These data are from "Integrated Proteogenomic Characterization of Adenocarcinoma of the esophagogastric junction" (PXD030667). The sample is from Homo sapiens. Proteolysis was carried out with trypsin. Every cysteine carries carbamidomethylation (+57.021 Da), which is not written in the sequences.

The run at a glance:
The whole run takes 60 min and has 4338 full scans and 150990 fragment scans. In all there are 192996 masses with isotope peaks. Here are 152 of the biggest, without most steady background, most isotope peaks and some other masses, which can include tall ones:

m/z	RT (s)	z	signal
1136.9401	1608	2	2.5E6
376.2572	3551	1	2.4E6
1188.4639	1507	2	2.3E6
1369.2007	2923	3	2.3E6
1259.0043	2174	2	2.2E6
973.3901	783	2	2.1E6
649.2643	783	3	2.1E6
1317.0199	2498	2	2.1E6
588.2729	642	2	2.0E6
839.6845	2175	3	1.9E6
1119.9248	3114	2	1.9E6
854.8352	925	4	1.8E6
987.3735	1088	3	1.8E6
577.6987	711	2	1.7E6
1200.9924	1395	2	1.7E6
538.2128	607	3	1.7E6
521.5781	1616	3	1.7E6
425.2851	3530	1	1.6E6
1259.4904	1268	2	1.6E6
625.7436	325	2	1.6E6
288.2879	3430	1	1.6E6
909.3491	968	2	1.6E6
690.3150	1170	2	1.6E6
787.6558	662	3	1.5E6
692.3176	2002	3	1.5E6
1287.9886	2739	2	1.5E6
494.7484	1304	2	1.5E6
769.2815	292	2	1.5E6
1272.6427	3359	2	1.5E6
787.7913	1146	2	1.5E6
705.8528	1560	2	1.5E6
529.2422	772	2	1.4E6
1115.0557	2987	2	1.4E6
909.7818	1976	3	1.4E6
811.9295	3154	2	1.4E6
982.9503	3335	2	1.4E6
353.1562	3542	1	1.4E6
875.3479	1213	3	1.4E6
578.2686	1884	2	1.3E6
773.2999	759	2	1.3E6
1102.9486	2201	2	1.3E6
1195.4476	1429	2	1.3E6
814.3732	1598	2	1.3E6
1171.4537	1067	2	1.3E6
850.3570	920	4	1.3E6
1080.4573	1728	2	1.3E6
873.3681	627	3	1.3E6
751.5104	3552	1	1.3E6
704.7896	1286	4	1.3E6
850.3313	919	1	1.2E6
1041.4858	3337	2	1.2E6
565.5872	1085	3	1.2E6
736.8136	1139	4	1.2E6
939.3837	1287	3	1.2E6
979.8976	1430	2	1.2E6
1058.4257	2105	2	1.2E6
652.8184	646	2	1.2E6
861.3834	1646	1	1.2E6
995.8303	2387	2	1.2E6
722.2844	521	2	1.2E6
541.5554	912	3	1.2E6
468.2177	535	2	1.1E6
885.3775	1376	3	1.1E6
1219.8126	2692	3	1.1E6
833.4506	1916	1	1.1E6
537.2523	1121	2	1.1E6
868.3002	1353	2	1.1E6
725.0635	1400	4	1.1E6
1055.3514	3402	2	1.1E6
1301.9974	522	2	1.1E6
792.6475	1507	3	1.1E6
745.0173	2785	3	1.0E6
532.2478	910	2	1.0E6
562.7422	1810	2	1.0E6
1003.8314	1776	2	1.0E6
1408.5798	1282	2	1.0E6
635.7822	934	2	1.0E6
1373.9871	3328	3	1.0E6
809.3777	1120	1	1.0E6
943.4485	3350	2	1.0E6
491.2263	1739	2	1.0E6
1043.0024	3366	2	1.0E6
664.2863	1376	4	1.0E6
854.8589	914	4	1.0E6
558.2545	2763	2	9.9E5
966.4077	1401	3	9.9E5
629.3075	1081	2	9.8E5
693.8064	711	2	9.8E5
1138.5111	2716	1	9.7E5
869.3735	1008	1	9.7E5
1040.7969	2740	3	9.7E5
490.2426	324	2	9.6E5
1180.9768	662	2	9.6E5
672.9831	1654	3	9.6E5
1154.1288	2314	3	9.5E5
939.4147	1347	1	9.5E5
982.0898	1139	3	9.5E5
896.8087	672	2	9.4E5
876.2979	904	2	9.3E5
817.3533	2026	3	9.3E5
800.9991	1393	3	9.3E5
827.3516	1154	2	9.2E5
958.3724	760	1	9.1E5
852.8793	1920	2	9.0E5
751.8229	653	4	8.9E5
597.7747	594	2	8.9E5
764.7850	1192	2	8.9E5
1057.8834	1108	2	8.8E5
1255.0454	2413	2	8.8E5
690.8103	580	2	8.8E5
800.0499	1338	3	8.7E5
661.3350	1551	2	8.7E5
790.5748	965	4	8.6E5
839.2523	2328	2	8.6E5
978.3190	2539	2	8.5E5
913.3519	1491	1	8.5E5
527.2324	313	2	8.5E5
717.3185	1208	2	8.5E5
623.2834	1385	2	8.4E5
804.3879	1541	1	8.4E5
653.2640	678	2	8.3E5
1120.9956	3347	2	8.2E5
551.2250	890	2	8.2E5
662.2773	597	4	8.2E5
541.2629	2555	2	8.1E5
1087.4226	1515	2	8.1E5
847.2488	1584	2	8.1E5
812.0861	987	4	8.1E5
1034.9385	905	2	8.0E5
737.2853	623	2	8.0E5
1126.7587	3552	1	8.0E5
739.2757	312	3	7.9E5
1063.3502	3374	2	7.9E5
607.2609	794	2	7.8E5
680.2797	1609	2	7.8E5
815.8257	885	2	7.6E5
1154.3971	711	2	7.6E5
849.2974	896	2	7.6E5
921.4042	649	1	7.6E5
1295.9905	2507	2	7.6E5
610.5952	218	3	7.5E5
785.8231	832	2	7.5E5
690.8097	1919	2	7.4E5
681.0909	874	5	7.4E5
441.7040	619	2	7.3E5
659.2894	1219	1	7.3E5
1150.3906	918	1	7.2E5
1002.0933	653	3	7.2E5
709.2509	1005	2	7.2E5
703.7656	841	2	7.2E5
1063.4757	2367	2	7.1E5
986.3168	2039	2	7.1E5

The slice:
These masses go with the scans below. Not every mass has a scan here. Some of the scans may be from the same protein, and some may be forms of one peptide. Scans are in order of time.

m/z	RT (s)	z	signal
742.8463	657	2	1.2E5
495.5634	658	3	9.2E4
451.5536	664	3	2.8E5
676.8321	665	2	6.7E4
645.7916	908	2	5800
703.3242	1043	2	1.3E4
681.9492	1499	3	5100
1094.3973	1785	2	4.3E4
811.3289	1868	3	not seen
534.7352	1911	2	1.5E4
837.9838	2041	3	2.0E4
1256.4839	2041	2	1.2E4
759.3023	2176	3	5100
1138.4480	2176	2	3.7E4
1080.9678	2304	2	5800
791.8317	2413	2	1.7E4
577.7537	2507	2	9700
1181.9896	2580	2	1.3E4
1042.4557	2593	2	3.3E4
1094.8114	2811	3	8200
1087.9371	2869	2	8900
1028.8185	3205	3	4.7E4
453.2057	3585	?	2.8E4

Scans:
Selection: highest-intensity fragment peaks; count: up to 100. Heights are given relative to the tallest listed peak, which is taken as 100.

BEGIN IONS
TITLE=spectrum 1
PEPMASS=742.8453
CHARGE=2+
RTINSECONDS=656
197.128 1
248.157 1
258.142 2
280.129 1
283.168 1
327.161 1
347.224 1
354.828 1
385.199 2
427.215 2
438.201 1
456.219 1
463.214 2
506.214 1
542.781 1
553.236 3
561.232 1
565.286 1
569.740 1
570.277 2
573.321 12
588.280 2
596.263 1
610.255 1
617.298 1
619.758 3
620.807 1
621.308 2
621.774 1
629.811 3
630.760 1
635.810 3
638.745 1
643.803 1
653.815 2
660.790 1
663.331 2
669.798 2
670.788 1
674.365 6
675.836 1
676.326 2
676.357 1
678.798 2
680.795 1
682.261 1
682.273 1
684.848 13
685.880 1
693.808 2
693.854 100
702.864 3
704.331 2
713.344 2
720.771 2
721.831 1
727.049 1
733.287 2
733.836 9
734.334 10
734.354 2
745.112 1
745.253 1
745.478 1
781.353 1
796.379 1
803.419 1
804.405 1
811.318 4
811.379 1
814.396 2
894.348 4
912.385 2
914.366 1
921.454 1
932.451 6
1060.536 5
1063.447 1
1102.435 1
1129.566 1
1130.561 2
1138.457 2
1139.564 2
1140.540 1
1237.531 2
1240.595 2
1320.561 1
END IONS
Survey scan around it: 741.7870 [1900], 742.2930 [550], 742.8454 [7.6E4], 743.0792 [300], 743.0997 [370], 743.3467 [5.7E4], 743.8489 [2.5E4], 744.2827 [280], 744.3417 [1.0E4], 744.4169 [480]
Top candidate: KES[+79.9663]KEETPEVTK
Match confidence: 99%
Peak identities: y2 = 248.157; b2 = 258.142; b3-H3PO4 = 327.161; y3 = 347.224; int TPEV = 427.215; b8-H3PO4²⁺ = 456.219; b4 = 553.236; b9-NH3²⁺ = 561.232; y10-H3PO4²⁺ = 565.286; b9²⁺ = 569.740; b10-H3PO4²⁺ = 570.277; y5 = 573.321; b10-H2O²⁺ = 610.255; b11-H3PO4²⁺ = 620.807; y11-H3PO4²⁺ = 629.811; b11-H2O²⁺ = 660.790; b11²⁺ = 669.798; y6 = 674.365; y11²⁺ = 678.798; b5 = 682.273; p-H3PO4²⁺ = 693.854; b6-H3PO4 = 713.344; p-H2O²⁺ = 733.836; p-NH3²⁺ = 734.334; y7 = 803.419; b6 = 811.318; b7-H3PO4 = 814.396; b7-H2O = 894.348; b7 = 912.385; y8 = 932.451; y9 = 1060.536; y10-H3PO4 = 1129.566; b9 = 1138.457; b10-H3PO4 = 1139.564; b10 = 1237.531; b11-H3PO4 = 1240.595; b11-H2O = 1320.561

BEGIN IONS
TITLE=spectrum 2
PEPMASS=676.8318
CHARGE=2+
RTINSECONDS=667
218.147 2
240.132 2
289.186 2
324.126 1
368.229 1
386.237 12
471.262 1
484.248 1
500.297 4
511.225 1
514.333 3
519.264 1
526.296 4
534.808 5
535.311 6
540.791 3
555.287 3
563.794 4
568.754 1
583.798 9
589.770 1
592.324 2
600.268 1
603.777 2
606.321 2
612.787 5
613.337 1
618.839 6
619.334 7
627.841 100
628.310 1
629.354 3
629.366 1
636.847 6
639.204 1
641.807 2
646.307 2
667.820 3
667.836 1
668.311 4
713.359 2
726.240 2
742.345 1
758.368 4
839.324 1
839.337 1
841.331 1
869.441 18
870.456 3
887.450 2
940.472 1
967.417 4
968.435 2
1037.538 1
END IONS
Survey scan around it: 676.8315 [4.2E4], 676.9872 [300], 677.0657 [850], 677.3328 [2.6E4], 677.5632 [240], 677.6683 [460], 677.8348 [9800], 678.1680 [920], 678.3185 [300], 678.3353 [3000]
Top candidate: ADS[+79.9663]RESLKPAAK
Match confidence: 95%
Peak identities: y2 = 218.147; int PAA = 240.132; y3 = 289.186; y4-H2O = 368.229; y4 = 386.237; y9²⁺ = 500.297; y5 = 514.333; b10-H3PO4²⁺ = 519.264; y10-H3PO4²⁺ = 534.808; y10-H3PO4²⁺ iso1 = 535.311; y10²⁺ = 583.798; y11-H3PO4²⁺ = 592.324; b11²⁺ = 603.777; p-H3PO4²⁺ = 627.841; b5 = 639.204; p-H2O²⁺ = 667.820; p-NH3²⁺ = 668.311; b6 = 726.240; b7 = 839.324; b8-H3PO4 = 869.441; b8 = 967.417; b10-H3PO4 = 1037.538

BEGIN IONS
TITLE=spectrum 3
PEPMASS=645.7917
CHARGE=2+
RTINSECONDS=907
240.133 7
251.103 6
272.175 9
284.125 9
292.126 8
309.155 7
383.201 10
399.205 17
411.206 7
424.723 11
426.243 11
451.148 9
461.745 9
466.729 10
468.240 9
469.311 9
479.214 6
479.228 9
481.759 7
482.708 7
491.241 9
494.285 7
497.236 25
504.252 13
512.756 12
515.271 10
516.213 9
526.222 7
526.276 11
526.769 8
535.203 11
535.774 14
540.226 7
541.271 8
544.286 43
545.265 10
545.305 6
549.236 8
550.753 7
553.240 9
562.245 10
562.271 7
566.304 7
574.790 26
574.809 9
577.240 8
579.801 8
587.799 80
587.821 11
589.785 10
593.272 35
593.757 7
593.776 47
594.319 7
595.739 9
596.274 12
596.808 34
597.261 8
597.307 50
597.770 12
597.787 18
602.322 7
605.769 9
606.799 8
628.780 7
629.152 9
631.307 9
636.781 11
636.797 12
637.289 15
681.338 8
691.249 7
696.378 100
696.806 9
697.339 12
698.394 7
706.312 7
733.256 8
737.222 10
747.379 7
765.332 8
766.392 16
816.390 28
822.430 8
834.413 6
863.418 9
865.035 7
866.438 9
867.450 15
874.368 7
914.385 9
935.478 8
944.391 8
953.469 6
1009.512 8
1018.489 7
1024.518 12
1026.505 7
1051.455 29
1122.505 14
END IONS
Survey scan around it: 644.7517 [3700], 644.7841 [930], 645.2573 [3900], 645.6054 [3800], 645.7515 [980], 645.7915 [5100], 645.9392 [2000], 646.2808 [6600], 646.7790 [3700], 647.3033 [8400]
Top candidate: PAASTS[+79.9663]PSLSHR
Match confidence: 95%
Peak identities: b3 = 240.133; b4-H2O = 309.155; y7-H3PO4²⁺ = 383.201; y3 = 399.205; y8²⁺ = 482.708; y4-H2O = 494.285; b6-H3PO4 = 497.236; y10-H3PO4²⁺ = 512.756; y9²⁺ = 526.222; y10-NH3²⁺ = 553.240; p-H3PO4²⁺ = 596.808; y11²⁺ = 597.261; p-H3PO4²⁺ iso1 = 597.307; p-H2O²⁺ = 636.797; p-NH3²⁺ = 637.289; y6 = 696.378; y8-H3PO4 = 866.438; b9-H2O = 874.368; y9-H3PO4 = 953.469; b11-H3PO4 = 1018.489; y10-H3PO4 = 1024.518; y9 = 1051.455; y10 = 1122.505

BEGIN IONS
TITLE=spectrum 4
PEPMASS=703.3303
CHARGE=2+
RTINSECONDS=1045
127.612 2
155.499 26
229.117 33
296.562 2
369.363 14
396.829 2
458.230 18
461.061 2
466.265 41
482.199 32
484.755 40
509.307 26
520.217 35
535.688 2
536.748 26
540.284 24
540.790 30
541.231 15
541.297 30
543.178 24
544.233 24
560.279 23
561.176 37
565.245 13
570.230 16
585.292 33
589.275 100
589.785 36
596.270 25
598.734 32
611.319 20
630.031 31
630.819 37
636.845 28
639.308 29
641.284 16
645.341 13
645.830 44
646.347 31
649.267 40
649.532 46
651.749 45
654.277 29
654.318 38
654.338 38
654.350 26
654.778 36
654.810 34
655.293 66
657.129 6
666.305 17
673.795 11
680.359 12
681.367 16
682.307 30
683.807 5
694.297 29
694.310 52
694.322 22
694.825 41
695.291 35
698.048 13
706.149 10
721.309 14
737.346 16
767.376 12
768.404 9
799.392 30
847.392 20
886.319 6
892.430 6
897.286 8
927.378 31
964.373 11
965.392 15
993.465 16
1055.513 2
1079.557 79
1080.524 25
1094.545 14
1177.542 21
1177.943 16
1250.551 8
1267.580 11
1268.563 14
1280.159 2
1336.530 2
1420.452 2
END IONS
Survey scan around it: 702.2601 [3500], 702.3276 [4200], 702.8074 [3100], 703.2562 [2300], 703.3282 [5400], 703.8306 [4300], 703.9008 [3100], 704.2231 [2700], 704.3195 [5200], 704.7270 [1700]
Top candidate: unidentified

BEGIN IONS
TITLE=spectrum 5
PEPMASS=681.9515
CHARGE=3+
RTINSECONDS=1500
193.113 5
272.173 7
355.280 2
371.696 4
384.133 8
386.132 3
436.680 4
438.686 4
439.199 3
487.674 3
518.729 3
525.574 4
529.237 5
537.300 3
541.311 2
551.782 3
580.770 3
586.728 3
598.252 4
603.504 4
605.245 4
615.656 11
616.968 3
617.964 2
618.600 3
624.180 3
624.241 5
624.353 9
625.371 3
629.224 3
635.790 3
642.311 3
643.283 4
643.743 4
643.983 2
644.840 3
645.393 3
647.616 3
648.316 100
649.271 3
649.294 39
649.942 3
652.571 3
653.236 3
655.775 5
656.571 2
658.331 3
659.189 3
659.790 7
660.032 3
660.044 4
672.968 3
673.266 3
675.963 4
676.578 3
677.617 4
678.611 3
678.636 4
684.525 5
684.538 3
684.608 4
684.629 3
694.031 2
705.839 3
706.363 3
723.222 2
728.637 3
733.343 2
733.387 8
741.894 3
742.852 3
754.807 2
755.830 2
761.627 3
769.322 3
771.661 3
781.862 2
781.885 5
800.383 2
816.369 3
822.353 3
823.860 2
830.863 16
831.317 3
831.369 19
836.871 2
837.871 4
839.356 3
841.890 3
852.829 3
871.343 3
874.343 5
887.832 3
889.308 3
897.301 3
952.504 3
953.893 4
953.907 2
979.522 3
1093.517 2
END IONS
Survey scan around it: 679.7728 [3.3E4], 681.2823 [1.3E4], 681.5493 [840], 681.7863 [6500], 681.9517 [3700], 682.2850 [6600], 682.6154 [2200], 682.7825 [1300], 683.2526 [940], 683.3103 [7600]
Top candidate: HMDPPPAPVQDRS[+79.9663]PS[+79.9663]PR
Match confidence: 85%
Alternative assignments: HMDPPAPPVQDRS[+79.9663]PS[+79.9663]PR - 5%
These differ by one swap of neighbours.
Peak identities under the best match: y2 = 272.173; b3 = 384.133; y7-H3PO4²⁺ = 438.686; y7²⁺ = 487.674; y5-H3PO4 = 605.245; p-H3PO4³⁺ = 649.294; b13-H3PO4²⁺ = 705.839; y13-H3PO4²⁺ = 733.343; b13²⁺ = 754.807; y14-H3PO4²⁺ = 781.885; y14-NH3²⁺ = 822.353; y14²⁺ = 830.863; y14²⁺ iso1 = 831.369; y16²⁺ = 953.893

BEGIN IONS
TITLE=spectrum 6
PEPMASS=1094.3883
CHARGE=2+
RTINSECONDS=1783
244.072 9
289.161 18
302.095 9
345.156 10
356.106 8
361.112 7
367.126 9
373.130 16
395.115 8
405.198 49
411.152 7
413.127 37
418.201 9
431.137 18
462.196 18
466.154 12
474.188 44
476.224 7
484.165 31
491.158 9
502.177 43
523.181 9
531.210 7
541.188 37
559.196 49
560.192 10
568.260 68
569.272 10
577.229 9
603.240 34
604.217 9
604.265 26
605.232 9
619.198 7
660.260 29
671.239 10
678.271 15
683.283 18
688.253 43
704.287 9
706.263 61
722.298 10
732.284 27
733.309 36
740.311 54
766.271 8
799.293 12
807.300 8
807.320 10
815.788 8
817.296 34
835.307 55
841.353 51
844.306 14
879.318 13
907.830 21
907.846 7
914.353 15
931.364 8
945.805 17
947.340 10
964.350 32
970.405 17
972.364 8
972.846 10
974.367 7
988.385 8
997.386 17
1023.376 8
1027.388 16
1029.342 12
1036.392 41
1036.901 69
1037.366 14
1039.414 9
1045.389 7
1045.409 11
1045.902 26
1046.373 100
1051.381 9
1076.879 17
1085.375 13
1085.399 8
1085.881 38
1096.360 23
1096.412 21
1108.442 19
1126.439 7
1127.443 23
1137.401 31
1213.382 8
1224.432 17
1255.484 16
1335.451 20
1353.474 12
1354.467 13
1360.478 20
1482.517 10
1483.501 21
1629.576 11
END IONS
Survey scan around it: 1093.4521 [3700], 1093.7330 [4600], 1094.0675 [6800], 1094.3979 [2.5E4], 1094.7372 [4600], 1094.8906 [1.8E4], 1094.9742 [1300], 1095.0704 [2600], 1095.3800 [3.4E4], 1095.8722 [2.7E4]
Top candidate: EDEGAGFEESS[+79.9663]ETGDYEEK
Match confidence: 95%
Peak identities: int DEG = 302.095; b3-H2O = 356.106; y3 = 405.198; b4-H2O = 413.127; b4 = 431.137; b5-H2O = 484.165; b5 = 502.177; b6-H2O = 541.188; b6 = 559.196; y9-H2O²⁺ = 560.192; y4 = 568.260; y10-NH3²⁺ = 604.217; a7 = 678.271; y5 = 683.283; b7-H2O = 688.253; b7 = 706.263; y6-H2O = 722.298; y6 = 740.311; b8-H2O = 817.296; b8 = 835.307; y7 = 841.353; y15²⁺ = 879.318; y16²⁺ = 907.830; b9 = 964.350; y8 = 970.405; y17²⁺ = 972.364; y9-H3PO4 = 1039.414; p-H3PO4²⁺ = 1045.409; p-H3PO4²⁺ iso1 = 1045.902; b10 = 1051.381; p-H2O²⁺ = 1085.375; p-NH3²⁺ = 1085.881; y10-H3PO4 = 1126.439; y9 = 1137.401; y10 = 1224.432; y11-H3PO4 = 1255.484; y11-H2O = 1335.451; y11 = 1353.474; y11 iso1 = 1354.467; y12 = 1482.517; y13 = 1629.576

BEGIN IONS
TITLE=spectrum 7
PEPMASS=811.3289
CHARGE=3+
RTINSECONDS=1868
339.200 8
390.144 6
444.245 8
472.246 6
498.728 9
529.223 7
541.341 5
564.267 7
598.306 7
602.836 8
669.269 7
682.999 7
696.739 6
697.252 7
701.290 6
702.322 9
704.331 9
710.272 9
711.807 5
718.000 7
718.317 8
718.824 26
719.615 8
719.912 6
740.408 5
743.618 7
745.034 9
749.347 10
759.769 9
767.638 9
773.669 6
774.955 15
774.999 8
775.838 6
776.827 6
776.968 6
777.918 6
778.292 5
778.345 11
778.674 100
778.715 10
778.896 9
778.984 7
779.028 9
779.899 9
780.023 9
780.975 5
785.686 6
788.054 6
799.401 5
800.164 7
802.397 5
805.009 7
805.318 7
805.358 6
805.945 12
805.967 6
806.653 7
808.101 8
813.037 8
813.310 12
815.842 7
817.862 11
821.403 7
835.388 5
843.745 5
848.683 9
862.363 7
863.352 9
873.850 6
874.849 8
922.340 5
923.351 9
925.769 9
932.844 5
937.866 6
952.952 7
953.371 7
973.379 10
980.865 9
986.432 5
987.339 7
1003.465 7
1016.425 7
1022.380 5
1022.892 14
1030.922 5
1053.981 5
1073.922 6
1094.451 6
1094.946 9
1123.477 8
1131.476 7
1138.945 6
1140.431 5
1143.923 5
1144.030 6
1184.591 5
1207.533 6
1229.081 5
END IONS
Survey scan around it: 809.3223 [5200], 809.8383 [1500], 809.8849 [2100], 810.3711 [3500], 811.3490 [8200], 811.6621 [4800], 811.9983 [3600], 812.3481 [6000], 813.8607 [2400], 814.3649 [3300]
Top candidate: RESVAS[+79.9663]GDDRAEEDMDEAIEK
Match confidence: 80%
Alternative assignments: RES[+79.9663]VASGDDRAEEDMDEAIEK - 15%
Positional isomers that this scan does not fully resolve.
Peak identities under the best match: b4 = 472.246; y12²⁺ = 718.317; y13²⁺ = 775.838; p-H3PO4³⁺ = 778.674; p-H2O³⁺ = 805.318; b15-H3PO4²⁺ = 815.842; y7 = 835.388; b16²⁺ = 922.340; b17-H3PO4²⁺ = 937.866; b18-H3PO4²⁺ = 973.379; y17²⁺ = 980.865; b18²⁺ = 1022.380; y19²⁺ = 1073.922; b20-H3PO4²⁺ = 1094.451; b20-H3PO4²⁺ iso1 = 1094.946

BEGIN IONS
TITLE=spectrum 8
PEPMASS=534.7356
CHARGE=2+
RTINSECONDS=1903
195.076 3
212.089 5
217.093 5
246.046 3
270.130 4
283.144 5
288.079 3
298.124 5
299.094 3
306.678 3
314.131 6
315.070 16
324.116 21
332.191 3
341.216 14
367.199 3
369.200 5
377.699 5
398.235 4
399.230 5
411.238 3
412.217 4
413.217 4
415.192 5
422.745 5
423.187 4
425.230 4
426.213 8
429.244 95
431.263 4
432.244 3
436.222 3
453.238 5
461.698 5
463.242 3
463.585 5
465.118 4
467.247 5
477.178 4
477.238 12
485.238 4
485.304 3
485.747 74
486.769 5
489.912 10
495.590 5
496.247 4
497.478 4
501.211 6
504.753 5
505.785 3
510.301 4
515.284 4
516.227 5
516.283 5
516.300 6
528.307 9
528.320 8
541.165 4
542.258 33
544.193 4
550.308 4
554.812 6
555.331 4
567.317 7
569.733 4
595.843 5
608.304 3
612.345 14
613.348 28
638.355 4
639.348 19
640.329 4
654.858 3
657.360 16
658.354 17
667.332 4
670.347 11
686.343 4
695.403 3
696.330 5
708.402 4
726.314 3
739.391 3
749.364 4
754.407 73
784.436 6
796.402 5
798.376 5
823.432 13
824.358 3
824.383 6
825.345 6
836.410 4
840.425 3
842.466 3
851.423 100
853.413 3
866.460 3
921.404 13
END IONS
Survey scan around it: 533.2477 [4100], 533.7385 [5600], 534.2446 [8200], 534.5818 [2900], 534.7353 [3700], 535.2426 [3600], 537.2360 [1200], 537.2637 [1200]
Top candidate: FS[+79.9663]PEVPGQK
Match confidence: 99%
Peak identities: b2-H3PO4 = 217.093; b2 = 315.070; y3 = 332.191; y7-NH3²⁺ = 369.200; y4-NH3 = 412.217; y4 = 429.244; p-H3PO4²⁺ = 485.747; y5 = 528.320; b4 = 541.165; b5-H3PO4 = 542.258; int PEVPGQ = 608.304; y6-H2O = 639.348; y6-NH3 = 640.329; y6 = 657.360; b7-H3PO4 = 696.330; y7 = 754.407; y8-H3PO4 = 823.432; b8-H3PO4 = 824.383; y8 = 921.404

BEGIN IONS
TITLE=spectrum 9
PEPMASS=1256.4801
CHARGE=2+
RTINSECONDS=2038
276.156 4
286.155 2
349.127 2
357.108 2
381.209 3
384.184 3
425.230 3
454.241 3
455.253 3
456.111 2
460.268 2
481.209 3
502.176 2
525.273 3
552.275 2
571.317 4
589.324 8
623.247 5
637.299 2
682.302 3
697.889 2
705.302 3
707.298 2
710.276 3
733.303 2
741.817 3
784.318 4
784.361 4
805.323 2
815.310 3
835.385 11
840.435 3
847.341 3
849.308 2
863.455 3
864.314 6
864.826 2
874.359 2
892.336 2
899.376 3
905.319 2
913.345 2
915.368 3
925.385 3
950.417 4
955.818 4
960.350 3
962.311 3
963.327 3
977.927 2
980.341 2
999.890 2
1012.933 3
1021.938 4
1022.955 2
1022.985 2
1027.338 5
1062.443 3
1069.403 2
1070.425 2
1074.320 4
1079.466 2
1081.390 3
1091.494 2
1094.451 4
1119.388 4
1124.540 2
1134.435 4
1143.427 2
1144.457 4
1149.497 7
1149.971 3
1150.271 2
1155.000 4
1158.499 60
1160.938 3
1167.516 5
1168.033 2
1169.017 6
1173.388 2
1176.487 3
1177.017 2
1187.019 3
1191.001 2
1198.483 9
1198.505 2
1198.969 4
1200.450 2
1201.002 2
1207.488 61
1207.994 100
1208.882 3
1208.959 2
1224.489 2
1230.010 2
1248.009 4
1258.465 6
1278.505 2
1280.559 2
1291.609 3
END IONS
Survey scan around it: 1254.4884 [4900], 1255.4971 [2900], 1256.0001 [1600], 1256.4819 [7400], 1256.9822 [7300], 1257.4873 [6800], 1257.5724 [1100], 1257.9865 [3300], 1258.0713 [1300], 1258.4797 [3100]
Top candidate: RES[+79.9663]VAS[+79.9663]GDDRAEEDMDEAIEK
Match confidence: 99%
Peak identities: y2 = 276.156; b2 = 286.155; b4-H3PO4 = 454.241; y4 = 460.268; b5-H3PO4 = 525.273; y5-H2O = 571.317; y5 = 589.324; b5 = 623.247; y7 = 835.385; b8-H3PO4 = 864.314; b16-H3PO4²⁺ = 913.345; y8 = 950.417; b8 = 962.311; y9-NH3 = 1062.443; y9 = 1079.466; b20-H3PO4²⁺ = 1134.435; p-H3PO4²⁺ = 1207.488; p-H3PO4²⁺ iso1 = 1207.994

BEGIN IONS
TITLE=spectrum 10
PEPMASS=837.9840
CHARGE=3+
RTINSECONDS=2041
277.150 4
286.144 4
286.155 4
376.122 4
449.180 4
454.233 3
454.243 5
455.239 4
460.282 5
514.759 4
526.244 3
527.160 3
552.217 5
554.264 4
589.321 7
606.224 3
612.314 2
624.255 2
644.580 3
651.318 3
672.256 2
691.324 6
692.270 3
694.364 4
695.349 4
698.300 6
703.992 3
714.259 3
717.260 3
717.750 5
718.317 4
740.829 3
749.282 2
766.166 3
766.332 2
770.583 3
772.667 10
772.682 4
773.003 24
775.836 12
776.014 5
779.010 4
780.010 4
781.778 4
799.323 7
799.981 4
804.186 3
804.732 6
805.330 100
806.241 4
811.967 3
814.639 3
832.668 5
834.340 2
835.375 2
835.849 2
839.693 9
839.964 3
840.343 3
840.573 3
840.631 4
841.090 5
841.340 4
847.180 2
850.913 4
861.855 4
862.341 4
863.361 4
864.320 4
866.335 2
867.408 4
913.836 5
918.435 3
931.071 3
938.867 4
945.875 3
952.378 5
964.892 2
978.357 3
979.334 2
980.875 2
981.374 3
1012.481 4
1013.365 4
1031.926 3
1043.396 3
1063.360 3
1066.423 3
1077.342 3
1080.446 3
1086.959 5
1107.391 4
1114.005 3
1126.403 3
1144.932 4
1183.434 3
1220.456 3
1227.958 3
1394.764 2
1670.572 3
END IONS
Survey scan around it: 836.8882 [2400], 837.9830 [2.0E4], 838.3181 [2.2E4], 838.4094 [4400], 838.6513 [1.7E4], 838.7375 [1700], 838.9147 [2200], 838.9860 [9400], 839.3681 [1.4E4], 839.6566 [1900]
The same neutral mass as scan 9, at another charge and at about the same time. Shared peaks include that scan's b2, y5 and y7.
Top candidate: RES[+79.9663]VAS[+79.9663]GDDRAEEDMDEAIEK
Match confidence: 99%
Peak identities: b2 = 286.155; b4-H3PO4 = 454.243; y4 = 460.282; b4 = 552.217; y5 = 589.321; b5-NH3 = 606.224; b6-H3PO4 = 692.270; b12²⁺ = 717.260; y12²⁺ = 718.317; y13²⁺ = 775.836; b13²⁺ = 781.778; p-H3PO4³⁺ = 805.330; y7 = 835.375; y15²⁺ = 861.855; b8-H3PO4 = 864.320; b9-H3PO4 = 979.334; y17²⁺ = 980.875; y17²⁺ iso1 = 981.374; b18-H3PO4²⁺ = 1013.365; b9 = 1077.342; b20²⁺ = 1183.434

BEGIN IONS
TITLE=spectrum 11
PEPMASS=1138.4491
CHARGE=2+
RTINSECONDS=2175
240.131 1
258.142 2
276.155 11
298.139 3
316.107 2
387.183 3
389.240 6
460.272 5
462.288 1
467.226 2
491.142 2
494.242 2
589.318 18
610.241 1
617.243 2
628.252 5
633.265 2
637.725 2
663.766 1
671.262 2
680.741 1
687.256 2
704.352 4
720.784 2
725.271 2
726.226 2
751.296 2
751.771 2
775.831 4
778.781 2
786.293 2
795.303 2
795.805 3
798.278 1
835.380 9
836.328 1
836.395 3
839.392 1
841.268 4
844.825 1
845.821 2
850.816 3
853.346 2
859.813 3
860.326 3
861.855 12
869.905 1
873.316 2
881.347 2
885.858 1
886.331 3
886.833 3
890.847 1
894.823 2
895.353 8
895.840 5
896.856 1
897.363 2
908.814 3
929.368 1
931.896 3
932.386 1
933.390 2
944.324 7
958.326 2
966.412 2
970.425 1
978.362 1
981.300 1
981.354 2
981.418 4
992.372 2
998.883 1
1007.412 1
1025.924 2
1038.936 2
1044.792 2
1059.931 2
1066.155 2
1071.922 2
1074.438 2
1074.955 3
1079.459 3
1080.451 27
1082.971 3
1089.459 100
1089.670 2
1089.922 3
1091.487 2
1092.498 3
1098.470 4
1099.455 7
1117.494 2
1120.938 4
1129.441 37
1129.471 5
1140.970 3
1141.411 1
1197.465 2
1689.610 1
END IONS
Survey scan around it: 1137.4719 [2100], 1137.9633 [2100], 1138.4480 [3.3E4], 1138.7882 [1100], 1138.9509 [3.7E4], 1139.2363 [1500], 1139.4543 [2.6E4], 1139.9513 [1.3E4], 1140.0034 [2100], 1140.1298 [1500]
Relative to scan 10, the neutral mass is about 236.05 Da lighter. The peaks in common include scan 10's y4, y5, y7, y13²⁺ and y15²⁺.
Top candidate: ESVAS[+79.9663]GDDRAEEDMDEAIEK
Match confidence: 98%
Peak identities: y2-H2O = 258.142; y2 = 276.155; b3-H2O = 298.139; b4 = 387.183; y3 = 389.240; y4 = 460.272; int EDMD = 491.142; y5 = 589.318; b7-H3PO4 = 628.252; y6 = 704.352; b7 = 726.226; y13²⁺ = 775.831; b15-H3PO4²⁺ = 795.303; b15-H3PO4²⁺ iso1 = 795.805; y7 = 835.380; b8 = 841.268; y15-NH3²⁺ = 853.346; b16-H3PO4²⁺ = 859.813; y15²⁺ = 861.855; b17-H3PO4²⁺ = 895.353; b16²⁺ = 908.814; y17-H3PO4²⁺ = 931.896; y8-H2O = 932.386; y8-NH3 = 933.390; b17²⁺ = 944.324; b10-H3PO4 = 970.425; y18-H3PO4²⁺ = 981.418; b18-NH3²⁺ = 992.372; y9 = 1079.459; p-H3PO4²⁺ = 1089.459; b11-H3PO4 = 1099.455; p-H2O²⁺ = 1129.441; b11 = 1197.465

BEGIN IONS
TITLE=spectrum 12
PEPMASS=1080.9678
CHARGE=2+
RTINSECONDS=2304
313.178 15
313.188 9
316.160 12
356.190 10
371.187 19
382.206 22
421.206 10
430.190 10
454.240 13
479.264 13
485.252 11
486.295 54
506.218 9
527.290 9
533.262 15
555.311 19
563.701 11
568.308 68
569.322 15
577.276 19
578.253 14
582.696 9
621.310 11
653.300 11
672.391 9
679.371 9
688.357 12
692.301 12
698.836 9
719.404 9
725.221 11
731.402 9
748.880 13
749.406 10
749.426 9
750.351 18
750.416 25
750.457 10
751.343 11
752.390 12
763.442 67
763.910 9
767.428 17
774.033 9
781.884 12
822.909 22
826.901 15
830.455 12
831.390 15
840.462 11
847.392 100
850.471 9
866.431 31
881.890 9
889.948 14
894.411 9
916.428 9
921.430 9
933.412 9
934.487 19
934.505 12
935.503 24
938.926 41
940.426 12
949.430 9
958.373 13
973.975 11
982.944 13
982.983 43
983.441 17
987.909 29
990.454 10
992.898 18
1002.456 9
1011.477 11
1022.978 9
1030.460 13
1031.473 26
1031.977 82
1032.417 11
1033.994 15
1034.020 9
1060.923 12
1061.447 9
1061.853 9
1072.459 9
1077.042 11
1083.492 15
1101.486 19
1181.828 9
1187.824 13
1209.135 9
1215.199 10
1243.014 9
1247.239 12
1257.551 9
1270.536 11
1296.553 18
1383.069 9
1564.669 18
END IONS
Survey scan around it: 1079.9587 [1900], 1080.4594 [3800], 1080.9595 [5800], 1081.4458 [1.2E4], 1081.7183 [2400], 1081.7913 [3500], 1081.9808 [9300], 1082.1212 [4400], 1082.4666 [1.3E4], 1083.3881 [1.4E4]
Top candidate: VSPSKS[+79.9663]PSLS[+79.9663]PSPPS[+79.9663]PLEK
Match confidence: 35%
Alternative assignments: VSPSKS[+79.9663]PSLS[+79.9663]PS[+79.9663]PPSPLEK - 30%; VSPSKSPS[+79.9663]LS[+79.9663]PSPPS[+79.9663]PLEK - 15%; VSPSKSPS[+79.9663]LS[+79.9663]PS[+79.9663]PPSPLEK - 10%
Positional isomers that this scan does not fully resolve.
Peak identities under the best match: int PSK = 313.188; b4 = 371.187; y4 = 486.295; y5-H3PO4 = 555.311; b6-H3PO4 = 568.308; y5 = 653.300; y7-H3PO4 = 749.426; y6 = 750.351; b8-H3PO4 = 752.390; y7 = 847.392; b17-H3PO4²⁺ = 894.411; y8-H2O = 916.428; y17-H3PO4²⁺ = 938.926; y17²⁺ = 987.909; y9 = 1031.473; p-H3PO4²⁺ = 1031.977; p-NH3²⁺ = 1072.459; b12-H2O = 1296.553; y14-H3PO4 = 1564.669

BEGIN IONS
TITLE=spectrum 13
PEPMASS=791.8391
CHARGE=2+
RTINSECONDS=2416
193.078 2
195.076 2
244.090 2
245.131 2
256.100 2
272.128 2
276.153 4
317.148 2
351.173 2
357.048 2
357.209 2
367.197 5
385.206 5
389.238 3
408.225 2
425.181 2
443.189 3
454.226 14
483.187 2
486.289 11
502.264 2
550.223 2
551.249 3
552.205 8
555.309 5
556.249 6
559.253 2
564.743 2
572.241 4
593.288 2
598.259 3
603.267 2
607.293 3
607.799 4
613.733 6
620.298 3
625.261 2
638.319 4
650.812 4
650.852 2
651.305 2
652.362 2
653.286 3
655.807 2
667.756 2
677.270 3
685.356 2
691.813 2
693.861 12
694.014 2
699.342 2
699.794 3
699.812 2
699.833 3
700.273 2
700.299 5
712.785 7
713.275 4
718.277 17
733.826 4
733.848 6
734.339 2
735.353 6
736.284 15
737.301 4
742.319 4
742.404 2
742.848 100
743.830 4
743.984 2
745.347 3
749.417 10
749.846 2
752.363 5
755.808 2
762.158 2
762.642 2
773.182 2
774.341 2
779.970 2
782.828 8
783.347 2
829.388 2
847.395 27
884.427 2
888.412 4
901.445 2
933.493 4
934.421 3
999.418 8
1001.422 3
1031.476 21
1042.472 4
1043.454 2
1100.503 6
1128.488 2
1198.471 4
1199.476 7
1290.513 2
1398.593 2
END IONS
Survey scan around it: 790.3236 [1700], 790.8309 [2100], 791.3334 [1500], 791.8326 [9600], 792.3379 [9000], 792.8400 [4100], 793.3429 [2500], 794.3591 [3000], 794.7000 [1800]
Top candidate: SPSLS[+79.9663]PSPPS[+79.9663]PLEK
Match confidence: 99%
Peak identities: y2 = 276.153; a4 = 357.209; b4-H2O = 367.197; b4 = 385.206; y3 = 389.238; b5-H3PO4 = 454.226; y4 = 486.289; b5 = 552.205; y5-H3PO4 = 555.309; int PPS[+79.9663]PL = 572.241; y11-H3PO4²⁺ = 607.293; y11-H3PO4²⁺ iso1 = 607.799; b7-H3PO4 = 638.319; y12-H3PO4²⁺ = 650.812; y6-H3PO4 = 652.362; y5 = 653.286; y13-H3PO4²⁺ = 699.342; y12²⁺ = 699.794; b7-H2O = 718.277; b8-H3PO4 = 735.353; b7 = 736.284; p-H3PO4²⁺ = 742.848; y7-H3PO4 = 749.417; p-H2O²⁺ = 782.828; y7-H2O = 829.388; y7 = 847.395; y9-H3PO4 = 933.493; y8 = 934.421; b10-H3PO4 = 999.418; y9 = 1031.476; y10-H3PO4 = 1100.503; y10 = 1198.471; y12 = 1398.593

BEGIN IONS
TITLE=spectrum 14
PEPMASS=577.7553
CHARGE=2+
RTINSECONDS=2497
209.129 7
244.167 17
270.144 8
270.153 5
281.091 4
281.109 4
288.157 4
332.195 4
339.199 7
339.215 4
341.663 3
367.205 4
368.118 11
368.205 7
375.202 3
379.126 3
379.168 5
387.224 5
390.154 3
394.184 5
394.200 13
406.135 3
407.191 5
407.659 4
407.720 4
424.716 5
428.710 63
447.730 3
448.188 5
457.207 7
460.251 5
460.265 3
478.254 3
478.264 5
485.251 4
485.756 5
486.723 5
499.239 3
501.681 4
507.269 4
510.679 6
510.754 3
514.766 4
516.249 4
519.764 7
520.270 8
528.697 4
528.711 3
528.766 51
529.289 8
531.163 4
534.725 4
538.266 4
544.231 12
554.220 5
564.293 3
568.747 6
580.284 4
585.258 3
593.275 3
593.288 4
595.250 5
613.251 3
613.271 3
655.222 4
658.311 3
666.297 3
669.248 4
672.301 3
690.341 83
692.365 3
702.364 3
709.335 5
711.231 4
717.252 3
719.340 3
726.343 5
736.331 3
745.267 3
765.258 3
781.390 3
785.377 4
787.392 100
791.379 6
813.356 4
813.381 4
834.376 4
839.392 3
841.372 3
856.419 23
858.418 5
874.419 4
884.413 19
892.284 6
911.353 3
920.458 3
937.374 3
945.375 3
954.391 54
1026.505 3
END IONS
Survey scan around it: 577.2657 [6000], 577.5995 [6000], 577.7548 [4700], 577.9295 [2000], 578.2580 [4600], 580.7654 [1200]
Top candidate: SIS[+79.9663]PPDFSPK
Match confidence: 99%
Peak identities: y2 = 244.167; b3-H3PO4 = 270.144; int IS[+79.9663] = 281.091; b3 = 368.118; y7²⁺ = 394.200; y8-H3PO4²⁺ = 428.710; int PPDF = 457.207; y4-H2O = 460.251; y4 = 478.264; y9-H3PO4²⁺ = 485.251; y9-H3PO4²⁺ iso1 = 485.756; p-H3PO4²⁺ = 528.766; p-H2O²⁺ = 568.747; y5 = 593.288; y6 = 690.341; b7-H3PO4 = 726.343; y7 = 787.392; b8-H3PO4 = 813.381; y8-H3PO4 = 856.419; b8 = 911.353; y8-NH3 = 937.374; y8 = 954.391

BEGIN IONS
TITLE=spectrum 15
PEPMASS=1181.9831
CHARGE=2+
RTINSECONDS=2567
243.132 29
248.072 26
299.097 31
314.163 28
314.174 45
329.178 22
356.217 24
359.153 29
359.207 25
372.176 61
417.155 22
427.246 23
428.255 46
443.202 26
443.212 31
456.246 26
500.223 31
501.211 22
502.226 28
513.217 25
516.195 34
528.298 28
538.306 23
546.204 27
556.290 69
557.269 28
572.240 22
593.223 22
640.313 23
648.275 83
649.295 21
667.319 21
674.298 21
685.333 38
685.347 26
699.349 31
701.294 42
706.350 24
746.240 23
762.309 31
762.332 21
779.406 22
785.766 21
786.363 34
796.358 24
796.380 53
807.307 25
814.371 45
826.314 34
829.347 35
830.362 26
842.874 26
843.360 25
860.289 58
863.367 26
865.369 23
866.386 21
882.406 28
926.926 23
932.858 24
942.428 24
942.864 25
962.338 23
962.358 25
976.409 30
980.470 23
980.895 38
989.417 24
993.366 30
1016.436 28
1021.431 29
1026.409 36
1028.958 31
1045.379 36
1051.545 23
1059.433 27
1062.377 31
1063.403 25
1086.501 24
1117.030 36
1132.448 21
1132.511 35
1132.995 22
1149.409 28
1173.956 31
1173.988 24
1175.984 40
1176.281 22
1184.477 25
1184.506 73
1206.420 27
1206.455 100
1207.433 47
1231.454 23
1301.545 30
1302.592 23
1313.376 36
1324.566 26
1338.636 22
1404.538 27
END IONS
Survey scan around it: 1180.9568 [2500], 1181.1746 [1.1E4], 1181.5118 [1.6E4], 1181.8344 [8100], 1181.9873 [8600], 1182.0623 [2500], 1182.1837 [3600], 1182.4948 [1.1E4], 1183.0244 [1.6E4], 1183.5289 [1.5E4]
Top candidate: IAELEEEQSQGSTTNS[+79.9663]DWMK
Match confidence: 98%
Peak identities: b3 = 314.163; b4 = 427.246; int ELEE = 501.211; a5 = 528.298; b5 = 556.290; y5-H3PO4 = 648.275; b6-H2O = 667.319; b6 = 685.333; y5 = 746.240; y6-H3PO4 = 762.309; b7-H2O = 796.358; b7 = 814.371; y6 = 860.289; y7-H3PO4 = 863.367; b8 = 942.428; y17-H3PO4²⁺ = 976.409; y8 = 1062.377; p-H3PO4²⁺ = 1132.995; y9 = 1149.409; y10 = 1206.455; b12 = 1301.545

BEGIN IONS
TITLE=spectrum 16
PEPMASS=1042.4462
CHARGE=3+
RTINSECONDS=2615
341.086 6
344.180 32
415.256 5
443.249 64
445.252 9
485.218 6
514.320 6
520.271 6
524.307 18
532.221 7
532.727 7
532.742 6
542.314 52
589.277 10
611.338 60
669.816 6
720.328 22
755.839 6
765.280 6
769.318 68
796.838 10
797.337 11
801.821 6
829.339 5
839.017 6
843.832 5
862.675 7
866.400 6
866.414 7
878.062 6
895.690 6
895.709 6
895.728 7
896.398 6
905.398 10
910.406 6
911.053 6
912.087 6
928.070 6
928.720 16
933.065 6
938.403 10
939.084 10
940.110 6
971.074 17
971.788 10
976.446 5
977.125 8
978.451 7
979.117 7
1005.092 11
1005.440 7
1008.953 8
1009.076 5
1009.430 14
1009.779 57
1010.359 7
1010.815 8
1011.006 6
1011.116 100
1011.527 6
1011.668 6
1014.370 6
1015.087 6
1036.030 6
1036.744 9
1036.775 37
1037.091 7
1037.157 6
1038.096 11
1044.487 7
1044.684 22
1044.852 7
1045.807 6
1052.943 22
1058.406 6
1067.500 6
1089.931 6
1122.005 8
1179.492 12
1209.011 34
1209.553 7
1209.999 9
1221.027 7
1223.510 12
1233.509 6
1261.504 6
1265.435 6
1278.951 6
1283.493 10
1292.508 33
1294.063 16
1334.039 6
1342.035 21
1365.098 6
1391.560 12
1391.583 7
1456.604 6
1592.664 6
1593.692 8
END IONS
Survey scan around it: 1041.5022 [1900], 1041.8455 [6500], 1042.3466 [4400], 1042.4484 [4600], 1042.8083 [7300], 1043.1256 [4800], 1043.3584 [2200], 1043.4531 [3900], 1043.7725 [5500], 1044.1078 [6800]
Top candidate: TLEVVS[+79.9663]PSQSVTGSAGHTPYYQS[+79.9663]PTDEK
Match confidence: 70%
Alternative assignments: TLEVVS[+79.9663]PSQSVTGSAGHT[+79.9663]PYYQSPTDEK - 10%
Positional isomers that this scan does not fully resolve.
Peak identities under the best match: b3 = 344.180; b4 = 443.249; a5 = 514.320; b5-H2O = 524.307; b5 = 542.314; y5 = 589.277; b6-H3PO4 = 611.338; y13²⁺ = 801.821; y26³⁺ = 971.074; y18²⁺ = 1009.430; p-H3PO4³⁺ = 1009.779; p-NH3³⁺ = 1036.775; y19²⁺ = 1052.943; y22²⁺ = 1209.011; y23-H2O²⁺ = 1283.493; y23²⁺ = 1292.508; y24²⁺ = 1342.035; y25²⁺ = 1391.583

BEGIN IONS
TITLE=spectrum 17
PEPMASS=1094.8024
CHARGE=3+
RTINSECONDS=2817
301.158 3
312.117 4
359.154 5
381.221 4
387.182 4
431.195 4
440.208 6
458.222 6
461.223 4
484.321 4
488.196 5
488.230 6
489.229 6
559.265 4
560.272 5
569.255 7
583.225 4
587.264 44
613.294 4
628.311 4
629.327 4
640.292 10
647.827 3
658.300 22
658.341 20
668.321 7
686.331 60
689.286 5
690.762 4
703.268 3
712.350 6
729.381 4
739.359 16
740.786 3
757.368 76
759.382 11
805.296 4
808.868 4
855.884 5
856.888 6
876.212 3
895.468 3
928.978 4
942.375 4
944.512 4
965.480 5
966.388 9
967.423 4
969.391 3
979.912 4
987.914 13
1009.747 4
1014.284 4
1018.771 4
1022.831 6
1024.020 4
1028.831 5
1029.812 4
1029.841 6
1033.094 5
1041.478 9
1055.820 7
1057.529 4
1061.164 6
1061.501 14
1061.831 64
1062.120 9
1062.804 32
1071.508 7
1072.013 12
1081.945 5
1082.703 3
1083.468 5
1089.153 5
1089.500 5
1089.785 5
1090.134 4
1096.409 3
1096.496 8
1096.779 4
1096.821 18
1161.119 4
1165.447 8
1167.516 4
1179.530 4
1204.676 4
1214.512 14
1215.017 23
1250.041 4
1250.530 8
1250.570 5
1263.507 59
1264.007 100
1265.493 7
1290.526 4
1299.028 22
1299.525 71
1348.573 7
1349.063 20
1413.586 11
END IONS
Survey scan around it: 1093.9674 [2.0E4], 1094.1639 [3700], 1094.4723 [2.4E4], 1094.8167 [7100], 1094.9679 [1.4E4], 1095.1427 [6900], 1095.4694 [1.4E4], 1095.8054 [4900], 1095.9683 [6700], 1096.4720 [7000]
Top candidate: VSAEAEVAPVS[+79.9663]PEVTQEVVEEHCAS[+79.9663]PEDK
Match confidence: 90%
Peak identities: int TQE = 359.154; b4 = 387.182; b5-H2O = 440.208; b5 = 458.222; y4 = 488.230; a6 = 559.265; b6-H2O = 569.255; b6 = 587.264; a7 = 658.341; b7-H2O = 668.321; b7 = 686.331; int PVS[+79.9663]PEV = 689.286; y11²⁺ = 690.762; b8-H2O = 739.359; b8 = 757.368; p-H3PO4³⁺ = 1062.120; y18²⁺ = 1081.945; y19²⁺ = 1165.447; y21-H3PO4²⁺ = 1214.512; y21-H3PO4²⁺ iso1 = 1215.017; y22-H3PO4²⁺ = 1250.041; y21²⁺ = 1263.507; y21²⁺ iso1 = 1264.007; y22-NH3²⁺ = 1290.526; y22²⁺ = 1299.028; y23²⁺ = 1348.573; b25-H3PO4²⁺ = 1349.063

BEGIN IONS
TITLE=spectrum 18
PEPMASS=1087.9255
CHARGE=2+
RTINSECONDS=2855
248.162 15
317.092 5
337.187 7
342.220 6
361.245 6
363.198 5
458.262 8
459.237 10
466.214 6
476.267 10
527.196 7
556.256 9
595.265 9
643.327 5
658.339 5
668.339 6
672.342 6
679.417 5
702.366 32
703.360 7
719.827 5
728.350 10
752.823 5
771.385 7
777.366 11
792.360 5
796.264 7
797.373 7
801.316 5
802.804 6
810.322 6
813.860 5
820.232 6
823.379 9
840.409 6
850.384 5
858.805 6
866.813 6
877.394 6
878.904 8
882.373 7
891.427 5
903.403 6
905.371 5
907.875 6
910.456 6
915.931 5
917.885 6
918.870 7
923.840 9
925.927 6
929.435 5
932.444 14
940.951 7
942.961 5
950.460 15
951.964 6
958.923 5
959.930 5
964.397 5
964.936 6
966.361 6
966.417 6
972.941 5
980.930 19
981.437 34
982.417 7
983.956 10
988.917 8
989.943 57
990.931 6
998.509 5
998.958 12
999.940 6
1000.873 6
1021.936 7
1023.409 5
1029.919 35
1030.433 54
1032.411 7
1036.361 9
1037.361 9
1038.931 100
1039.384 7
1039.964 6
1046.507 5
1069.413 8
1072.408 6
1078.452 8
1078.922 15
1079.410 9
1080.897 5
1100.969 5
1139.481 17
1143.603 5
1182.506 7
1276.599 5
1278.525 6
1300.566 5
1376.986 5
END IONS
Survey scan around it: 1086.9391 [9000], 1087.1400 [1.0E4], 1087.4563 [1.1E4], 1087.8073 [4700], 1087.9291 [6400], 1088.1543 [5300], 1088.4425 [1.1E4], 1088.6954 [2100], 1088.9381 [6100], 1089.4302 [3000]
Top candidate: ELEAERS[+79.9663]LMS[+79.9663]S[+79.9663]PEDLTK
Match confidence: 95%
Peak identities: y2 = 248.162; y3 = 361.245; y4-H2O = 458.262; y4-NH3 = 459.237; y4 = 476.267; int PEDLT = 556.256; y6 = 702.366; b6 = 728.350; y7-H3PO4 = 771.385; b7-H3PO4 = 797.373; b13-H3PO4²⁺ = 801.316; b14-H3PO4²⁺ = 858.805; y13²⁺ = 866.813; b8-H3PO4 = 910.456; y15-H3PO4²⁺ = 917.885; y16²⁺ = 1023.409; y8 = 1036.361; y8 iso1 = 1037.361; p-H3PO4²⁺ = 1038.931; y9-H3PO4 = 1069.413; p-H2O²⁺ = 1078.922; p-NH3²⁺ = 1079.410; b9 = 1139.481; y10-H3PO4 = 1182.506

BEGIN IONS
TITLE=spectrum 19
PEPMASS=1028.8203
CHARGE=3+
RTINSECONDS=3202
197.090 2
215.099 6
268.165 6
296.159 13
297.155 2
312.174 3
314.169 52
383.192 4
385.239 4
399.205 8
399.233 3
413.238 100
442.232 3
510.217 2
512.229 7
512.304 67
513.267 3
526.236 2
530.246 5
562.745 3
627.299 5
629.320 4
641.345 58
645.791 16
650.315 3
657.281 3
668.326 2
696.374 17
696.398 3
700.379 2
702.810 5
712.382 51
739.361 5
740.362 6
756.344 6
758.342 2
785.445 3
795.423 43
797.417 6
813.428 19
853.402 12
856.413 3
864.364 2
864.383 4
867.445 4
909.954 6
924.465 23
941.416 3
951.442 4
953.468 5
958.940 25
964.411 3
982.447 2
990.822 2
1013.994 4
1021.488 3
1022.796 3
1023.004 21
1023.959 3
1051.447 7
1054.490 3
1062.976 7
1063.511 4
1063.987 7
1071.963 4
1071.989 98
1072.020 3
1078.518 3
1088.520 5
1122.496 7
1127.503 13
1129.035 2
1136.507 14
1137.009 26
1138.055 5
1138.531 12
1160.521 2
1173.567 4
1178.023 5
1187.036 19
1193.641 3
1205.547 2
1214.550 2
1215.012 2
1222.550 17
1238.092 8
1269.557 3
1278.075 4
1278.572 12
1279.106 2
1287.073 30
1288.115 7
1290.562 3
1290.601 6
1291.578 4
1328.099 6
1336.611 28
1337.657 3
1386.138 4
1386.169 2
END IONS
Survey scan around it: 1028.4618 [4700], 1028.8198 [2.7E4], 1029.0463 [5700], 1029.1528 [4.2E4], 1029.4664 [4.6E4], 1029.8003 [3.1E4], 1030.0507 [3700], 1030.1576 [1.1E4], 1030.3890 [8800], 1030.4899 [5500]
Against scan 3, the neutral mass is about 1793.87 Da heavier. Shared peaks include scan 3's y3, y6, y9 and y10.
Top candidate: [+42.0106]-ATVVVEATEPEPSGSIANPAASTS[+79.9663]PSLSHR
Match confidence: 80%
Alternative assignments: [+42.0106]-ATVVVEATEPEPSGSIANPAAST[+79.9663]SPSLSHR - 10%
Positional isomers that this scan does not fully resolve.
Peak identities under the best match: b2-H2O = 197.090; b2 = 215.099; b3-H2O = 296.159; y2 = 312.174; b3 = 314.169; a4 = 385.239; y3 = 399.205; b4 = 413.238; b5 = 512.304; int PSGSIA = 513.267; y9²⁺ = 526.236; b6 = 641.345; y12²⁺ = 645.791; y6 = 696.374; y13²⁺ = 702.810; b7 = 712.382; b8-H2O = 795.423; b8 = 813.428; y19-H3PO4²⁺ = 909.954; b9-H2O = 924.465; y9-H3PO4 = 953.468; y19²⁺ = 958.940; y8 = 964.411; y21-H3PO4²⁺ = 1023.004; y9 = 1051.447; y21-H2O²⁺ = 1062.976; y21²⁺ = 1071.989; y10 = 1122.496; y22-H2O²⁺ = 1127.503; y22²⁺ = 1136.507; y22²⁺ iso1 = 1137.009; y23-H3PO4²⁺ = 1138.055; y24-H3PO4²⁺ = 1173.567; y23-H2O²⁺ = 1178.023; y23²⁺ = 1187.036; y24²⁺ = 1222.550; y25-H3PO4²⁺ = 1238.092; y25-H2O²⁺ = 1278.075; y25-NH3²⁺ = 1278.572; y25²⁺ = 1287.073; y12 = 1290.562; y26-NH3²⁺ = 1328.099; y26²⁺ = 1336.611; y27²⁺ = 1386.138

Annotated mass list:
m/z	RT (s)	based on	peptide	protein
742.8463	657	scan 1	KES[+79.9663]KEETPEVTK	MAP1B
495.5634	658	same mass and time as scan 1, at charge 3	KES[+79.9663]KEETPEVTK	MAP1B
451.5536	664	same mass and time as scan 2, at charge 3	ADS[+79.9663]RESLKPAAK	MAP1B
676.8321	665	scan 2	ADS[+79.9663]RESLKPAAK	MAP1B
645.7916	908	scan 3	PAASTS[+79.9663]PSLSHR	MAP1B
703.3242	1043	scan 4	unlabelled	-
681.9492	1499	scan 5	HMDPPPAPVQDRS[+79.9663]PS[+79.9663]PR	MAP1B
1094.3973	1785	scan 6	EDEGAGFEESS[+79.9663]ETGDYEEK	MAP1B
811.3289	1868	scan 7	RESVAS[+79.9663]GDDRAEEDMDEAIEK (site uncertain)	MAP1B
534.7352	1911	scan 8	FS[+79.9663]PEVPGQK	MAP1B
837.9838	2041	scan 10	RES[+79.9663]VAS[+79.9663]GDDRAEEDMDEAIEK	MAP1B
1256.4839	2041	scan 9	RES[+79.9663]VAS[+79.9663]GDDRAEEDMDEAIEK	MAP1B
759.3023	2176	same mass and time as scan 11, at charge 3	ESVAS[+79.9663]GDDRAEEDMDEAIEK	MAP1B
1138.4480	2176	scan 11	ESVAS[+79.9663]GDDRAEEDMDEAIEK	MAP1B
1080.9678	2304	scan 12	VSPSKS[+79.9663]PSLS[+79.9663]PSPPS[+79.9663]PLEK (site uncertain)	MAP1B
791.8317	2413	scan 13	SPSLS[+79.9663]PSPPS[+79.9663]PLEK	MAP1B
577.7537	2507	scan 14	SIS[+79.9663]PPDFSPK	MAP1B
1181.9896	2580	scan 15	IAELEEEQSQGSTTNS[+79.9663]DWMK	MAP1B
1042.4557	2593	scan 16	TLEVVS[+79.9663]PSQSVTGSAGHTPYYQS[+79.9663]PTDEK (uncertain)	MAP1B, if the peptide is right
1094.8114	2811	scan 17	VSAEAEVAPVS[+79.9663]PEVTQEVVEEHCAS[+79.9663]PEDK	MAP1B
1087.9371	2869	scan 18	ELEAERS[+79.9663]LMS[+79.9663]S[+79.9663]PEDLTK	MAP1B
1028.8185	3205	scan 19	[+42.0106]-ATVVVEATEPEPSGSIANPAASTS[+79.9663]PSLSHR (site uncertain)	MAP1B
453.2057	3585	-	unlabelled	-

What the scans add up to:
- Scans 1, 2, 3, 5, 6, 7, 8, 9, 10, 11, 12, 13, 14, 15, 17, 18 and 19: 15 peptides of Microtubule-associated protein 1B (MAP1B, P46821). These scans cover residues 2-31, 90-98, 328-347, 539-550, 559-570, 822-838, 927-945, 990-1010, 1251-1269, 1288-1316, 1618-1627 and 2197-2213 of its 2468 residues. Scan 16 may belong here too.